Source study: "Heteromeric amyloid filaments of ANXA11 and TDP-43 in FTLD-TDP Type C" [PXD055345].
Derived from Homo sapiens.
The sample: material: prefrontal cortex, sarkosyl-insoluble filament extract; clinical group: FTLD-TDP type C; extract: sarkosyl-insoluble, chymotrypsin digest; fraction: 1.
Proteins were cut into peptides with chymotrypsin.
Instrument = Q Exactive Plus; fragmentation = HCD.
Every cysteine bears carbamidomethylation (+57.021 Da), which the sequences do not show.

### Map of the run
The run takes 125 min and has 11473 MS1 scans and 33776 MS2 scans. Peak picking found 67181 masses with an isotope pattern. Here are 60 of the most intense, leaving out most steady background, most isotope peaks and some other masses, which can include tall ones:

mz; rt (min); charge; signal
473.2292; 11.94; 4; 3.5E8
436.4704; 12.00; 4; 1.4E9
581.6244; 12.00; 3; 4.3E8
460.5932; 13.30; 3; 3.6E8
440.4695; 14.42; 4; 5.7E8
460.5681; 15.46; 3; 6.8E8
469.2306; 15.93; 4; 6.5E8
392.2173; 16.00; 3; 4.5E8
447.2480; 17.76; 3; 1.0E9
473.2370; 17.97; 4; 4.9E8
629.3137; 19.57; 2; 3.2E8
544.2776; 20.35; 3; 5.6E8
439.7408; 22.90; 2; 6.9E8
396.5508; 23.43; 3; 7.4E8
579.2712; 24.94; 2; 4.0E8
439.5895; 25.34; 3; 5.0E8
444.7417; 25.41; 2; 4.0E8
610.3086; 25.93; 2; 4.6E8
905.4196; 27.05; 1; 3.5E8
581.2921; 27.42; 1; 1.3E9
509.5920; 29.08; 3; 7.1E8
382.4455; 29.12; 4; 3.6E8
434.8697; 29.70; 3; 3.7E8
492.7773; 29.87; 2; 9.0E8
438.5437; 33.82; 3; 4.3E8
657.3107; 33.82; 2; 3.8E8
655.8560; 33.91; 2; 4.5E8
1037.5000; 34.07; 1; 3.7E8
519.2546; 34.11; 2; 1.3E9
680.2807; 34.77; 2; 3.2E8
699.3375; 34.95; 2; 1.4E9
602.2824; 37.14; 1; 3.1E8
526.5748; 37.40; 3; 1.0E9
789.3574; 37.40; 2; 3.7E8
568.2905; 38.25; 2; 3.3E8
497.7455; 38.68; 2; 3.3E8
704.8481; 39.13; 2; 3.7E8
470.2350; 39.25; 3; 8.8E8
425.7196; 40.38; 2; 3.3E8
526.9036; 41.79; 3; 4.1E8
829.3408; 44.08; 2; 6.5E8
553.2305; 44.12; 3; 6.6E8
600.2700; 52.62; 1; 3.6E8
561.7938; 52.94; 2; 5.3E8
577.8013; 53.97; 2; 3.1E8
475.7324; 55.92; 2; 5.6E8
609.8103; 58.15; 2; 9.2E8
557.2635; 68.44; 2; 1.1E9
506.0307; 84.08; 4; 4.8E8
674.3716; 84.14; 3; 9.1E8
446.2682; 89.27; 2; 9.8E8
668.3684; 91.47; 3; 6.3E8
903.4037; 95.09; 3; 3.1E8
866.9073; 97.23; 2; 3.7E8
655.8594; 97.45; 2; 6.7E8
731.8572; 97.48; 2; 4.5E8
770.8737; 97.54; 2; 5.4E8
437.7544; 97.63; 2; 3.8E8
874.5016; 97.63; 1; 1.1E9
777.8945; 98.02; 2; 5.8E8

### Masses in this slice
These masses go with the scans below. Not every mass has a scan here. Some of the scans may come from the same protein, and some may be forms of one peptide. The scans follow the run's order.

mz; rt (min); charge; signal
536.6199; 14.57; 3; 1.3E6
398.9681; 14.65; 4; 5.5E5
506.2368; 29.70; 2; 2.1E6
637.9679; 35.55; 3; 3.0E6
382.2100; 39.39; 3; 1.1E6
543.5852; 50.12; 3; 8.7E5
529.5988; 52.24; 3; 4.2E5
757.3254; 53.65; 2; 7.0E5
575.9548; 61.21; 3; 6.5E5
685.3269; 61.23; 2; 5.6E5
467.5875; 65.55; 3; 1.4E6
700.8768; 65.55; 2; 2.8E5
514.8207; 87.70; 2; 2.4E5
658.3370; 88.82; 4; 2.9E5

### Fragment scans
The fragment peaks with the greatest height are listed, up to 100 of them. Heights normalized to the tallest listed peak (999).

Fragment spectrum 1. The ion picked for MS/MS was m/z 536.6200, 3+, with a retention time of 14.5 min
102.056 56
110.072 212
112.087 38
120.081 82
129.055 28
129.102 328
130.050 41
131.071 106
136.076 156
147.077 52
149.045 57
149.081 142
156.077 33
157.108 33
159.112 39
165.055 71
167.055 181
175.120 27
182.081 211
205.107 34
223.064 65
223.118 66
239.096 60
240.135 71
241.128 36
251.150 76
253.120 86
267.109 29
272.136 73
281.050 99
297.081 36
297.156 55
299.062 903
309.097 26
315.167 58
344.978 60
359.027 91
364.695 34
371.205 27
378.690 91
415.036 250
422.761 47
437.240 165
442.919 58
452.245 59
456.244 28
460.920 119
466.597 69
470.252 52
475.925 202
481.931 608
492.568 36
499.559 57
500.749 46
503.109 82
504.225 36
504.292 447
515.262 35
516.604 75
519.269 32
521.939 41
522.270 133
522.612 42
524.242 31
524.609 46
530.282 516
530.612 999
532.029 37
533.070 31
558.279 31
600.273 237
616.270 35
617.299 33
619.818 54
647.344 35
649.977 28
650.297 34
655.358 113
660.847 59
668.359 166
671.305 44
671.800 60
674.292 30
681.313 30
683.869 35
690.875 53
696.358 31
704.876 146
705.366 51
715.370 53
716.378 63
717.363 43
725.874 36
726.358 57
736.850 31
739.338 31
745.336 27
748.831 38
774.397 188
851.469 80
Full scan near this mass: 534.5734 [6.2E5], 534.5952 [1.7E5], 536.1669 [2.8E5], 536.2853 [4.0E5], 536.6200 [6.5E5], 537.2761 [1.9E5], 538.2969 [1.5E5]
Top hit: RDNVDRAKRSGVAY with an M+1 precursor
Confidence: 90%
Marked peaks: 112.087: immonium R-17, 136.076: immonium Y, 182.081: y(1), 253.120: y(2), 272.136: b(2), 315.167: int. SGVA, 371.205: int. VDR, 378.690: b(6)^2+, 504.292: y(9)^2+, 530.282: parent-18^3+, 530.612: parent-17^3+, 600.273: b(5), 619.818: b(11)-17^2+, 668.359: y(12)^2+, 704.876: b(13)-17^2+, 717.363: y(13)-17^2+, 725.874: y(13)^2+, 851.469: y(8)

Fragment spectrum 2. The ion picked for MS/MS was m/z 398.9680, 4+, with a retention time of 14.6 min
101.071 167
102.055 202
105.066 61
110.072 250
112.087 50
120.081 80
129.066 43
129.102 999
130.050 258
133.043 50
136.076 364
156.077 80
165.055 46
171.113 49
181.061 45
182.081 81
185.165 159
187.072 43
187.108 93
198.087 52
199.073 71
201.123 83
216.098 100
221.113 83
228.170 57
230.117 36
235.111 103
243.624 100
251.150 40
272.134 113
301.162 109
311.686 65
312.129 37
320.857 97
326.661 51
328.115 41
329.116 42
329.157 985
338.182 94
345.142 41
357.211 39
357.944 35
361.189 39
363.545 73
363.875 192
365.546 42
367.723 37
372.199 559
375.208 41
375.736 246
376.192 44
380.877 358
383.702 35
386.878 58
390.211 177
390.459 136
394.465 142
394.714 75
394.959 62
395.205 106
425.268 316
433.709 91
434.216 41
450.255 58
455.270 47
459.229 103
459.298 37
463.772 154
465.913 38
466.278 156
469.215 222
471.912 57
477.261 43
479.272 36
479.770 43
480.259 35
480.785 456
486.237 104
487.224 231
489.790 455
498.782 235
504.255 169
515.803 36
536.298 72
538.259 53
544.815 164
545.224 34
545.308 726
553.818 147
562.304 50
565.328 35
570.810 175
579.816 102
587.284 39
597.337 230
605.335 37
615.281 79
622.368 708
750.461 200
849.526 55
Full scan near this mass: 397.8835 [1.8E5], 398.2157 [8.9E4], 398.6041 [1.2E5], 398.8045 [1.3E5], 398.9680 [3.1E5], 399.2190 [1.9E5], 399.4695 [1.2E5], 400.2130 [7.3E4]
Top hit: RDGASQEVKGVKRY
Confidence: 99%
Marked peaks: 101.071: immonium Q, 102.055: immonium E, 112.087: immonium R-17, 129.066: int. GA, 136.076: immonium Y, 156.077: b(3)-18^2+, 182.081: y(1), 198.087: int. SQ-18, 216.098: int. SQ, 228.170: int. VK, 235.111: b(5)-18^2+, 272.134: b(2), 301.162: a(3), 311.686: y(5)^2+, 312.129: b(3)-17, 329.157: b(3), 338.182: y(2), 345.142: int. SQE, 357.211: int. EVK, 375.736: y(6)^2+, 394.465: parent-18^4+, 394.714: parent-17^4+, 425.268: y(7)^2+, 459.229: a(5), 466.278: y(3), 469.215: b(5)-18, 480.785: y(8)-18^2+, 487.224: b(5), 489.790: y(8)^2+, 544.815: y(9)-18^2+, 545.308: y(9)-17^2+, 553.818: y(9)^2+, 597.337: y(10)^2+, 605.335: y(5)-17, 615.281: b(6), 622.368: y(5), 750.461: y(6), 849.526: y(7)

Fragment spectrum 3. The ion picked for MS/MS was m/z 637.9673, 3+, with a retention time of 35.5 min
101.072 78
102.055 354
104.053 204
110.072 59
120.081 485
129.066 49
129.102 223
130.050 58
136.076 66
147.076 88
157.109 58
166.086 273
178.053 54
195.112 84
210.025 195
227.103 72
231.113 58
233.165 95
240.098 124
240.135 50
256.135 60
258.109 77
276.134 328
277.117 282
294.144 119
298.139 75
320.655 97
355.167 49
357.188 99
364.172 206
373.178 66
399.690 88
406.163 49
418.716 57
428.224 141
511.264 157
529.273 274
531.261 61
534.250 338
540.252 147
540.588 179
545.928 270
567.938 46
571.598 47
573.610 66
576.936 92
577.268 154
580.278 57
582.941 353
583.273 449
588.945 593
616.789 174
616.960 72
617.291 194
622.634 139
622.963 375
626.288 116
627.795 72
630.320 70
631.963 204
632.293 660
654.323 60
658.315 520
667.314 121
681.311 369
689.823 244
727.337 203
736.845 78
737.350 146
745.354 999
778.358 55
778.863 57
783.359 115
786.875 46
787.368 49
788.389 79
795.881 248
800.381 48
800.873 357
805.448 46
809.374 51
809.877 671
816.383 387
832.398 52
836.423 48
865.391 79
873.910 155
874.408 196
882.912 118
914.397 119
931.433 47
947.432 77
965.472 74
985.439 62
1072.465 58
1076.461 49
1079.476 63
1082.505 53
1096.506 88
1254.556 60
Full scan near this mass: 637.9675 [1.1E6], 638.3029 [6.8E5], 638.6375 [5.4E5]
Top hit: unidentified

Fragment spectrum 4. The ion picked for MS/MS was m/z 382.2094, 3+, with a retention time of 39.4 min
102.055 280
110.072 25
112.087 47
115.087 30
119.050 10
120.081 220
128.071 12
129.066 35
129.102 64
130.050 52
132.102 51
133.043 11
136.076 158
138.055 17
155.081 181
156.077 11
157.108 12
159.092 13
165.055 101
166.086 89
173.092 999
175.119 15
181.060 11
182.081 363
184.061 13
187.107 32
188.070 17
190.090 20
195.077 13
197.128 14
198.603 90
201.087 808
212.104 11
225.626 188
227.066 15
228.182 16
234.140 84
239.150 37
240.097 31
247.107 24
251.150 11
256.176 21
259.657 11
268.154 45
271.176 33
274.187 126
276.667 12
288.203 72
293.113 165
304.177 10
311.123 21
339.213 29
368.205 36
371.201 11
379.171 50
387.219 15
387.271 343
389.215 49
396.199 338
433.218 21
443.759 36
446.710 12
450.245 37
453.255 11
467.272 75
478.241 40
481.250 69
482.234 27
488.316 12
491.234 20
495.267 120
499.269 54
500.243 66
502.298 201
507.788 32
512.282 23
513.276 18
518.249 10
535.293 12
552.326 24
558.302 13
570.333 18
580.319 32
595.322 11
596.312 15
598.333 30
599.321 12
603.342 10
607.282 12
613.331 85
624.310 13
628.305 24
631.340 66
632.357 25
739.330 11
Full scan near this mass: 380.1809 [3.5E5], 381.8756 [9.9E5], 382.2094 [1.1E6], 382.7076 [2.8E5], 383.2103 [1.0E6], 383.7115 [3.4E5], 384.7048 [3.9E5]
Top hit: EQRVEDVRL with an M+1 precursor
Confidence: 99%
Marked peaks: 102.055: a(1), 112.087: immonium R-17, 132.102: y(1), 198.603: b(3)-18^2+, 240.097: b(2)-18, 271.176: y(2)-17, 288.203: y(2), 371.201: int. DVR, 387.271: y(3), 396.199: b(3)-18, 443.759: y(7)^2+, 495.267: b(4)-18, 500.243: int. RVED, 502.298: y(4), 507.788: y(8)^2+, 513.276: b(4), 613.331: y(5)-18, 624.310: b(5)-18, 631.340: y(5), 739.330: b(6)-18

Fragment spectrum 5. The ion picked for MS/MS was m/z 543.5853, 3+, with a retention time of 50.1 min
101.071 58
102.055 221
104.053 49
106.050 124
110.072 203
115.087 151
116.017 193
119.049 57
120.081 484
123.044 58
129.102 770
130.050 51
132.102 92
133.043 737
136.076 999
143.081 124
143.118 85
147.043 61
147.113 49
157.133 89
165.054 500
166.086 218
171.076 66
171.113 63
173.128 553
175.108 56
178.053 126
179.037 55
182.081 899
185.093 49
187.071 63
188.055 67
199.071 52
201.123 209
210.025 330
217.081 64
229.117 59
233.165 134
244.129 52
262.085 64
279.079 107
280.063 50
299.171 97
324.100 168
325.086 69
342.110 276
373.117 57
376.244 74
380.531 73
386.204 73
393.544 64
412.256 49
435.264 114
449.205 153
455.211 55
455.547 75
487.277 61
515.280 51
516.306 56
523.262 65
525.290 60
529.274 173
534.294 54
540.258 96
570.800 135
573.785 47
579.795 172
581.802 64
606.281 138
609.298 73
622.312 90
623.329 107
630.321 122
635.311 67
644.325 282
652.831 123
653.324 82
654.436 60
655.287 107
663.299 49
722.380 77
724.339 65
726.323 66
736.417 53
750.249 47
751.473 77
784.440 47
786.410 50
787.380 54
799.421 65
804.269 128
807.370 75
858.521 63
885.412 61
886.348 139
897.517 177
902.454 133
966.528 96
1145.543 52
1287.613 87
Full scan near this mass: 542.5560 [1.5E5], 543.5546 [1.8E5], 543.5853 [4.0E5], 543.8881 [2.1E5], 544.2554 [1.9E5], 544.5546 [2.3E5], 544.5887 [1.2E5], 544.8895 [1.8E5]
Top hit: AAKDERLLCTECY
Confidence: 99%
Marked peaks: 102.055: immonium E, 115.087: a(2), 133.043: immonium C(cam), 136.076: immonium Y, 143.081: b(2), 182.081: y(1), 185.093: b(4)-17^2+, 324.100: y(2)-18, 342.110: y(2), 386.204: b(4), 529.274: b(9)^2+, 570.800: b(10)-18^2+, 579.795: b(10)^2+, 635.311: b(11)-18^2+, 644.325: b(11)^2+, 653.324: b(6)-18, 724.339: b(12)^2+, 784.440: b(7), 897.517: b(8), 1287.613: b(11)

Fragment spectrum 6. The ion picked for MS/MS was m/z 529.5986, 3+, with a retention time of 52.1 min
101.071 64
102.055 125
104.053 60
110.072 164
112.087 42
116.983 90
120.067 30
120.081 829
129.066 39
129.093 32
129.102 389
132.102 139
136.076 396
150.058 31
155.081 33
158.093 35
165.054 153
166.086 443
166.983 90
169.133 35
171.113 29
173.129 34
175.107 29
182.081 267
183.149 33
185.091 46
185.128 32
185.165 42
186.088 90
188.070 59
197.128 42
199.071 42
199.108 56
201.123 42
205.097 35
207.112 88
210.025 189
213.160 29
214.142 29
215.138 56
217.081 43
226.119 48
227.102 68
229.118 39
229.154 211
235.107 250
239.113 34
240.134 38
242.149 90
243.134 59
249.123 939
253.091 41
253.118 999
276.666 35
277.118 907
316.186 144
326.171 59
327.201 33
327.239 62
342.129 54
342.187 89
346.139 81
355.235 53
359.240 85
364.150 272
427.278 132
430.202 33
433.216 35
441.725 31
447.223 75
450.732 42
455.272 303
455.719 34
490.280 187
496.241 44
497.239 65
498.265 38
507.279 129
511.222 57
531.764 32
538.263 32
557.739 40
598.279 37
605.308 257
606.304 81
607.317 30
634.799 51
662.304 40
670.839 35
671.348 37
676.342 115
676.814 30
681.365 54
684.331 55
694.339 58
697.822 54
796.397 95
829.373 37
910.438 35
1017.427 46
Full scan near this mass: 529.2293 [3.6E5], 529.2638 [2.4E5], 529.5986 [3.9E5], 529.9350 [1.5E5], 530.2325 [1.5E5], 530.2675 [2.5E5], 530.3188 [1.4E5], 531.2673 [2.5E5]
Top hit: ARNIPEDNADMARL with an M+1 precursor
Confidence: 90%
Marked peaks: 102.055: immonium E, 104.053: immonium M, 112.087: immonium R-17, 132.102: y(1), 276.666: b(5)^2+, 342.187: b(3), 359.240: y(3), 427.278: a(4), 455.272: b(4), 455.719: b(8)^2+, 490.280: y(4), 557.739: y(10)-17^2+, 605.308: y(5), 676.342: y(6), 681.365: b(6), 796.397: b(7), 910.438: b(8), 1017.427: y(9)-17

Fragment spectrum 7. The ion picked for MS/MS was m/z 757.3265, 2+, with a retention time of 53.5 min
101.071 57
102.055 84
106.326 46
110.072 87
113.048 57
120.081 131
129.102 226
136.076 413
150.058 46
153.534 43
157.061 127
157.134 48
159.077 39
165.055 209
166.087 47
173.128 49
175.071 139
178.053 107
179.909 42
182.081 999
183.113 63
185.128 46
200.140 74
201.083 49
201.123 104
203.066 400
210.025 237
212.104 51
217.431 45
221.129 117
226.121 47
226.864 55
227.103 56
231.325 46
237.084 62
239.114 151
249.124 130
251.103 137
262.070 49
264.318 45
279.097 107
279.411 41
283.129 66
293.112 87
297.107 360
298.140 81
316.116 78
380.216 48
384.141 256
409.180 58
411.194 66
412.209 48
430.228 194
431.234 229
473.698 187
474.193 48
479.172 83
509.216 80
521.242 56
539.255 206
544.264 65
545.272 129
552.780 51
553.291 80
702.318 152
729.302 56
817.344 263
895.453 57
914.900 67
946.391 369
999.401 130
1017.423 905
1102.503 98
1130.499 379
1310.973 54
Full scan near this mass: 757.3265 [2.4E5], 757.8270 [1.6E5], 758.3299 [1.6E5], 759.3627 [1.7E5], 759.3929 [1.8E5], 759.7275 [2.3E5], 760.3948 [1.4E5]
Top hit: THTAQYDEAISDY
Confidence: 99%
Marked peaks: 101.071: immonium Q, 102.055: immonium E, 110.072: immonium H, 136.076: immonium Y, 157.134: int. AI-28, 173.128: int. IS-28, 175.071: int. SD-28, 182.081: y(1), 183.113: int. IS-18, 185.128: int. AI, 201.123: int. IS, 203.066: int. SD, 239.114: b(2), 279.097: y(2)-18, 297.107: y(2), 384.141: y(3), 409.180: b(7)^2+, 411.194: b(4), 473.698: b(8)^2+, 479.172: int. YDEA, 509.216: b(9)^2+, 521.242: b(5)-18, 539.255: b(5), 702.318: b(6), 817.344: b(7), 946.391: b(8), 999.401: b(9)-18, 1017.423: b(9), 1130.499: b(10)

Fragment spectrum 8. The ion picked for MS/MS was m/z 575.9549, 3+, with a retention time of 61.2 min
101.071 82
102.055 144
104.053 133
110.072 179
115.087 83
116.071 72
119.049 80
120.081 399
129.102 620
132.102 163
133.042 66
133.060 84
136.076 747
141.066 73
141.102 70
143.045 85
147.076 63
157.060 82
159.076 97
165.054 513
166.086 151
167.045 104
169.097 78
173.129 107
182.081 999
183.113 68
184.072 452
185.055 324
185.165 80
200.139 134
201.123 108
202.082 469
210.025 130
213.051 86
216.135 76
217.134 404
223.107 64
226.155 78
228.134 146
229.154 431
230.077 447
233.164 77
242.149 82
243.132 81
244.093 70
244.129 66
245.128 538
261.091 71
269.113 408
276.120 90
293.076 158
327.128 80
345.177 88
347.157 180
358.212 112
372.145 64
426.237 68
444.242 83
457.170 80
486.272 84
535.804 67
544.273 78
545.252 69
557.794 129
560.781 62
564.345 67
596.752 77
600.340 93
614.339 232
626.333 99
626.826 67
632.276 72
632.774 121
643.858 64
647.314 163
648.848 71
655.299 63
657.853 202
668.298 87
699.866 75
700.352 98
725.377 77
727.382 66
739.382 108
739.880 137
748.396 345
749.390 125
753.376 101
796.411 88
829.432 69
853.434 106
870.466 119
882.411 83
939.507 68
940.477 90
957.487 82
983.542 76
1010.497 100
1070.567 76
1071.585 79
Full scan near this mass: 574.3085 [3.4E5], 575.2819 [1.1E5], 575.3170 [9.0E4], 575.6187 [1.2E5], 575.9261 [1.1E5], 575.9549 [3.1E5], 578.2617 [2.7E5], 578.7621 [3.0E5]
Top hit: NDPFIQKEKENLSY with an M+1 precursor
Confidence: 99%
Marked peaks: 101.071: immonium Q, 102.055: immonium E, 120.081: immonium F, 136.076: immonium Y, 182.081: y(1), 202.082: a(2), 213.051: b(2)-17, 230.077: b(2), 269.113: y(2), 327.128: b(3), 358.212: int. PFI, 457.170: b(4)-17, 486.272: int. PFIQ, 560.781: y(9)-18^2+, 626.333: y(10)^2+, 699.866: y(11)^2+, 739.382: y(12)-18^2+, 739.880: y(12)-17^2+, 748.396: y(12)^2+, 753.376: y(6), 882.411: y(7)

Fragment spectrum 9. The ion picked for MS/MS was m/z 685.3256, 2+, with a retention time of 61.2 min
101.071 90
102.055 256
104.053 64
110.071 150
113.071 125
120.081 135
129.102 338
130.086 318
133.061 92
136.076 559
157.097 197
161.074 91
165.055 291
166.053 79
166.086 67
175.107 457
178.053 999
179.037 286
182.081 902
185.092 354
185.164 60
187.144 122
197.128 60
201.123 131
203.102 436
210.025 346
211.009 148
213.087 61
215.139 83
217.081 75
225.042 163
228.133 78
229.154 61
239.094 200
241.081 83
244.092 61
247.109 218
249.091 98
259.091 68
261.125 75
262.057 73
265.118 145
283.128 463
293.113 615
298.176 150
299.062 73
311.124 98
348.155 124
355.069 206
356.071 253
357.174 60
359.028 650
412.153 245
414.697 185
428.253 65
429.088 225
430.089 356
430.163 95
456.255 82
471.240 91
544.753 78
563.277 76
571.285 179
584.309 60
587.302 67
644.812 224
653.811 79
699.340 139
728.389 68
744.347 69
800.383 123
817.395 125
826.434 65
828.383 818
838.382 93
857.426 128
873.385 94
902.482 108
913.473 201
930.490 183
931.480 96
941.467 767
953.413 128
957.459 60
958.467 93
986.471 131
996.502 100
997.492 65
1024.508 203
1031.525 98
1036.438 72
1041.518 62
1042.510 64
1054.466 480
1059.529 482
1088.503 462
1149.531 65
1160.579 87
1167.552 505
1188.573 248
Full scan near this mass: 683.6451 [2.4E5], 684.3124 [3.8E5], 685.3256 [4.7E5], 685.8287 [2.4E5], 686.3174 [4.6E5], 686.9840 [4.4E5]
Top hit: TTLTDRELEEY
Confidence: 99%
Marked peaks: 102.055: immonium E, 136.076: immonium Y, 175.107: a(2), 182.081: y(1), 185.092: b(2)-18, 203.102: b(2), 293.113: y(2)-18, 298.176: b(3)-18, 311.124: y(2), 800.383: b(7)-17, 930.490: b(8), 953.413: y(7), 1041.518: b(9)-18, 1042.510: b(9)-17, 1054.466: y(8), 1059.529: b(9), 1149.531: y(9)-18, 1160.579: a(10), 1167.552: y(9), 1188.573: b(10)
Probably mixed in: DLRADQELM(+15.99)TY [z=2] - 283.128: y(2), 430.163: y(3), 456.255: b(4), 571.285: b(5), 699.340: b(6), 828.383: b(7), 941.467: b(8), 1088.503: b(9)

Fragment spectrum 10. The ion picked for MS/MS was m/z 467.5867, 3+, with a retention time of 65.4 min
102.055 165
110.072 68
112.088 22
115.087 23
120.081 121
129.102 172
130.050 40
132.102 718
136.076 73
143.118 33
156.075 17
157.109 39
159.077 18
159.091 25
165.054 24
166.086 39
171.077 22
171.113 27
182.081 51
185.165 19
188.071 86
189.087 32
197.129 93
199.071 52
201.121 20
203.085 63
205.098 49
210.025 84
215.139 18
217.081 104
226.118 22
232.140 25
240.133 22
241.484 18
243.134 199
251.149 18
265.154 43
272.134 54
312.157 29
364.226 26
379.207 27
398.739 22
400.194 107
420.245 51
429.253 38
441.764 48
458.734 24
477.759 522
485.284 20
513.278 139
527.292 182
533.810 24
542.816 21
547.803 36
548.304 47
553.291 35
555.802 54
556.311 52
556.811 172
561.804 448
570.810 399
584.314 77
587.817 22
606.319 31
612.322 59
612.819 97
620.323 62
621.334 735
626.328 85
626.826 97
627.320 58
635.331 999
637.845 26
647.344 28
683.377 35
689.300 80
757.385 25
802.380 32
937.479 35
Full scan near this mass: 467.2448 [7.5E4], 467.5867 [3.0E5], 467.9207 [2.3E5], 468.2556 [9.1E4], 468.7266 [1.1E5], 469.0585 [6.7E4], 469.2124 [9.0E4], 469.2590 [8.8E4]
Top hit: RDAGLAVRDVSEL
Confidence: 99%
Marked peaks: 102.055: immonium E, 112.088: immonium R-17, 132.102: y(1), 143.118: int. GL-28, 171.113: int. GL, 189.087: int. SE-28, 199.071: int. SE-18, 217.081: int. SE, 243.134: y(2)-18, 272.134: b(2), 400.194: b(4), 420.245: b(8)^2+, 477.759: b(9)^2+, 485.284: a(5), 513.278: b(5), 527.292: b(10)^2+, 556.311: y(11)-18^2+, 561.804: b(11)-18^2+, 570.810: b(11)^2+, 584.314: b(6), 626.328: b(12)-18^2+, 626.826: b(12)-18^2+ 13C, 635.331: b(12)^2+, 683.377: b(7), 937.479: b(9)-17

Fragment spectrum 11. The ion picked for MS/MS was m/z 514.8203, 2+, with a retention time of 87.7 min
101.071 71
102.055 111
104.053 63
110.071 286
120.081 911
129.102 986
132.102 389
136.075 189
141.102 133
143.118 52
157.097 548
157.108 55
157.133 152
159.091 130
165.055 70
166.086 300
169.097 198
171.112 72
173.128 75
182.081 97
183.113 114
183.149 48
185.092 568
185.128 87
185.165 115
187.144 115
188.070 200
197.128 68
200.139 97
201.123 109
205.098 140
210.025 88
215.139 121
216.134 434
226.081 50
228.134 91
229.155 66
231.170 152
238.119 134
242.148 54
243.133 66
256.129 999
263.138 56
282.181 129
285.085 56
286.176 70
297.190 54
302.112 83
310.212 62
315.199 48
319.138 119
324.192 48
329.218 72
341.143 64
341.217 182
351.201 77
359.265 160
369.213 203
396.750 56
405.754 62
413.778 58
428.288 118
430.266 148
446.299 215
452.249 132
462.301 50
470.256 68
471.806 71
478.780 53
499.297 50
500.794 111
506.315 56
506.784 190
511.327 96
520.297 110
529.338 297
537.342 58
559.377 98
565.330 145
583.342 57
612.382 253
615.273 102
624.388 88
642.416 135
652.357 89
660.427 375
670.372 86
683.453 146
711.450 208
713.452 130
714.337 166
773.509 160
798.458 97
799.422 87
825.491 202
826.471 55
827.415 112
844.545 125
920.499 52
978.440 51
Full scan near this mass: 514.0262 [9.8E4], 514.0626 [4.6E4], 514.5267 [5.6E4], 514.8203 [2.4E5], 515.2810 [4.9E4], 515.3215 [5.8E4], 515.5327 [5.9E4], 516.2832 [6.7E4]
Top hit: SPALTISKVL
Confidence: 99%
Marked peaks: 132.102: y(1), 157.097: a(2), 185.092: b(2), 228.134: a(3), 231.170: y(2), 238.119: b(3)-18, 256.129: b(3), 282.181: int. PAL, 286.176: int. ALT, 297.190: int. SKV-18, 315.199: int. SKV, 329.218: int. ISK, 341.217: a(4), 351.201: b(4)-18, 359.265: y(3), 369.213: b(4), 413.778: y(8)-18^2+, 428.288: y(4)-18, 430.266: int. TISK, 446.299: y(4), 452.249: b(5)-18, 462.301: y(9)-18^2+, 470.256: b(5), 506.315: parent-17^2+, 559.377: y(5), 565.330: b(6)-18, 583.342: b(6), 642.416: y(6)-18, 652.357: b(7)-18, 660.427: y(6), 670.372: b(7), 773.509: y(7), 798.458: b(8), 844.545: y(8)

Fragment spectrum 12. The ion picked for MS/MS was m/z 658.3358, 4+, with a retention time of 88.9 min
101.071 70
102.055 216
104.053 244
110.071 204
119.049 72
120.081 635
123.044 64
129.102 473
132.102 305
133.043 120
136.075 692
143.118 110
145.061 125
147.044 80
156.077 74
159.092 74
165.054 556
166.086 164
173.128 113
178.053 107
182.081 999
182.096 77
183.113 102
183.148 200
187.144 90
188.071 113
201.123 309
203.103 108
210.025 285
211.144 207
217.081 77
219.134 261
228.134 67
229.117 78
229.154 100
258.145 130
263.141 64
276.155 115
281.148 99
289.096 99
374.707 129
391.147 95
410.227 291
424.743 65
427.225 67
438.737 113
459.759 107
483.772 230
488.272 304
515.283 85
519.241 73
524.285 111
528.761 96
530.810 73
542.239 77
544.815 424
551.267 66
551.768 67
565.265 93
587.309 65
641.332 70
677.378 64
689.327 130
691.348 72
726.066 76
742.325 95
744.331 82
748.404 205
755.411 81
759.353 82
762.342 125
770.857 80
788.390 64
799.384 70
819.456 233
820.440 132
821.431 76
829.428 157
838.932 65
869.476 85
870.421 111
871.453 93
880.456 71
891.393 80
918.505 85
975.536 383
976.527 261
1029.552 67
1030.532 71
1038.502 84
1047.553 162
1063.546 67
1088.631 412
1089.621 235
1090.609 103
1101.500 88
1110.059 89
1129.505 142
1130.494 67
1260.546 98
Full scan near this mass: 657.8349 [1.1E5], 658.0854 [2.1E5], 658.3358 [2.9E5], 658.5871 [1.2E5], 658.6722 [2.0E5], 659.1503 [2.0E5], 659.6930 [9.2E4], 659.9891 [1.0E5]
Top hit: KHVSPAGAAVGIPLSEDEAKVCMVY with an M+2 precursor
Confidence: 90%
Marked peaks: 102.055: immonium E, 104.053: immonium M, 110.071: immonium H, 133.043: immonium C(cam), 136.075: immonium Y, 182.081: y(1), 228.134: int. AVG, 263.141: y(2)-18, 281.148: y(2), 374.707: b(8)^2+, 391.147: int. VCM, 410.227: b(9)^2+, 459.759: b(10)^2+, 488.272: b(11)^2+, 519.241: int. KVCM, 544.815: b(12)^2+, 677.378: b(7), 748.404: b(8), 762.342: y(13)-17^2+, 770.857: y(13)^2+, 799.384: y(6), 819.456: b(9), 870.421: y(7), 871.453: b(18)-17^2+, 918.505: b(10), 975.536: b(11), 1088.631: b(12)

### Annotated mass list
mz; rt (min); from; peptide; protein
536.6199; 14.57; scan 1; RDNVDRAKRSGVAY with an M+1 precursor; ATIC
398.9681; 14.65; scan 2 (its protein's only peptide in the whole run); RDGASQEVKGVKRY; CRACDL (rests on one peptide)
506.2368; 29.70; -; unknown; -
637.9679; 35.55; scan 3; unknown; -
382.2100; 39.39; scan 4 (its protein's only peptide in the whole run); EQRVEDVRL with an M+1 precursor; MAP1LC3B2 (or a close relative) (rests on one peptide)
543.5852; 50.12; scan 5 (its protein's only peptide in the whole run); AAKDERLLCTECY; FHL5 (rests on one peptide)
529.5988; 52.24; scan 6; ARNIPEDNADMARL with an M+1 precursor; ATIC
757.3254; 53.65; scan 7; THTAQYDEAISDY; ATIC
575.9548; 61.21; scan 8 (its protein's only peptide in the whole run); NDPFIQKEKENLSY with an M+1 precursor; HSPH1 (rests on one peptide)
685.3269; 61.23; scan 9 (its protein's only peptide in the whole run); TTLTDRELEEY; ADD1 (rests on one peptide)
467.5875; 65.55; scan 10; RDAGLAVRDVSEL; ATIC
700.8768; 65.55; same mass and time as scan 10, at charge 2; RDAGLAVRDVSEL; ATIC
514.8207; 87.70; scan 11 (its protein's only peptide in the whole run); SPALTISKVL; UBE2D2 (or a close relative) (rests on one peptide)
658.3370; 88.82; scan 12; KHVSPAGAAVGIPLSEDEAKVCMVY with an M+2 precursor; ATIC

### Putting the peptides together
- Scans 1, 6, 7, 10 and 12: 5 peptides of Bifunctional purine biosynthesis protein ATIC (ATIC, P31939). These scans cover residues 42-54, 78-91, 180-192, 266-290 and 545-558 of its 592 residues.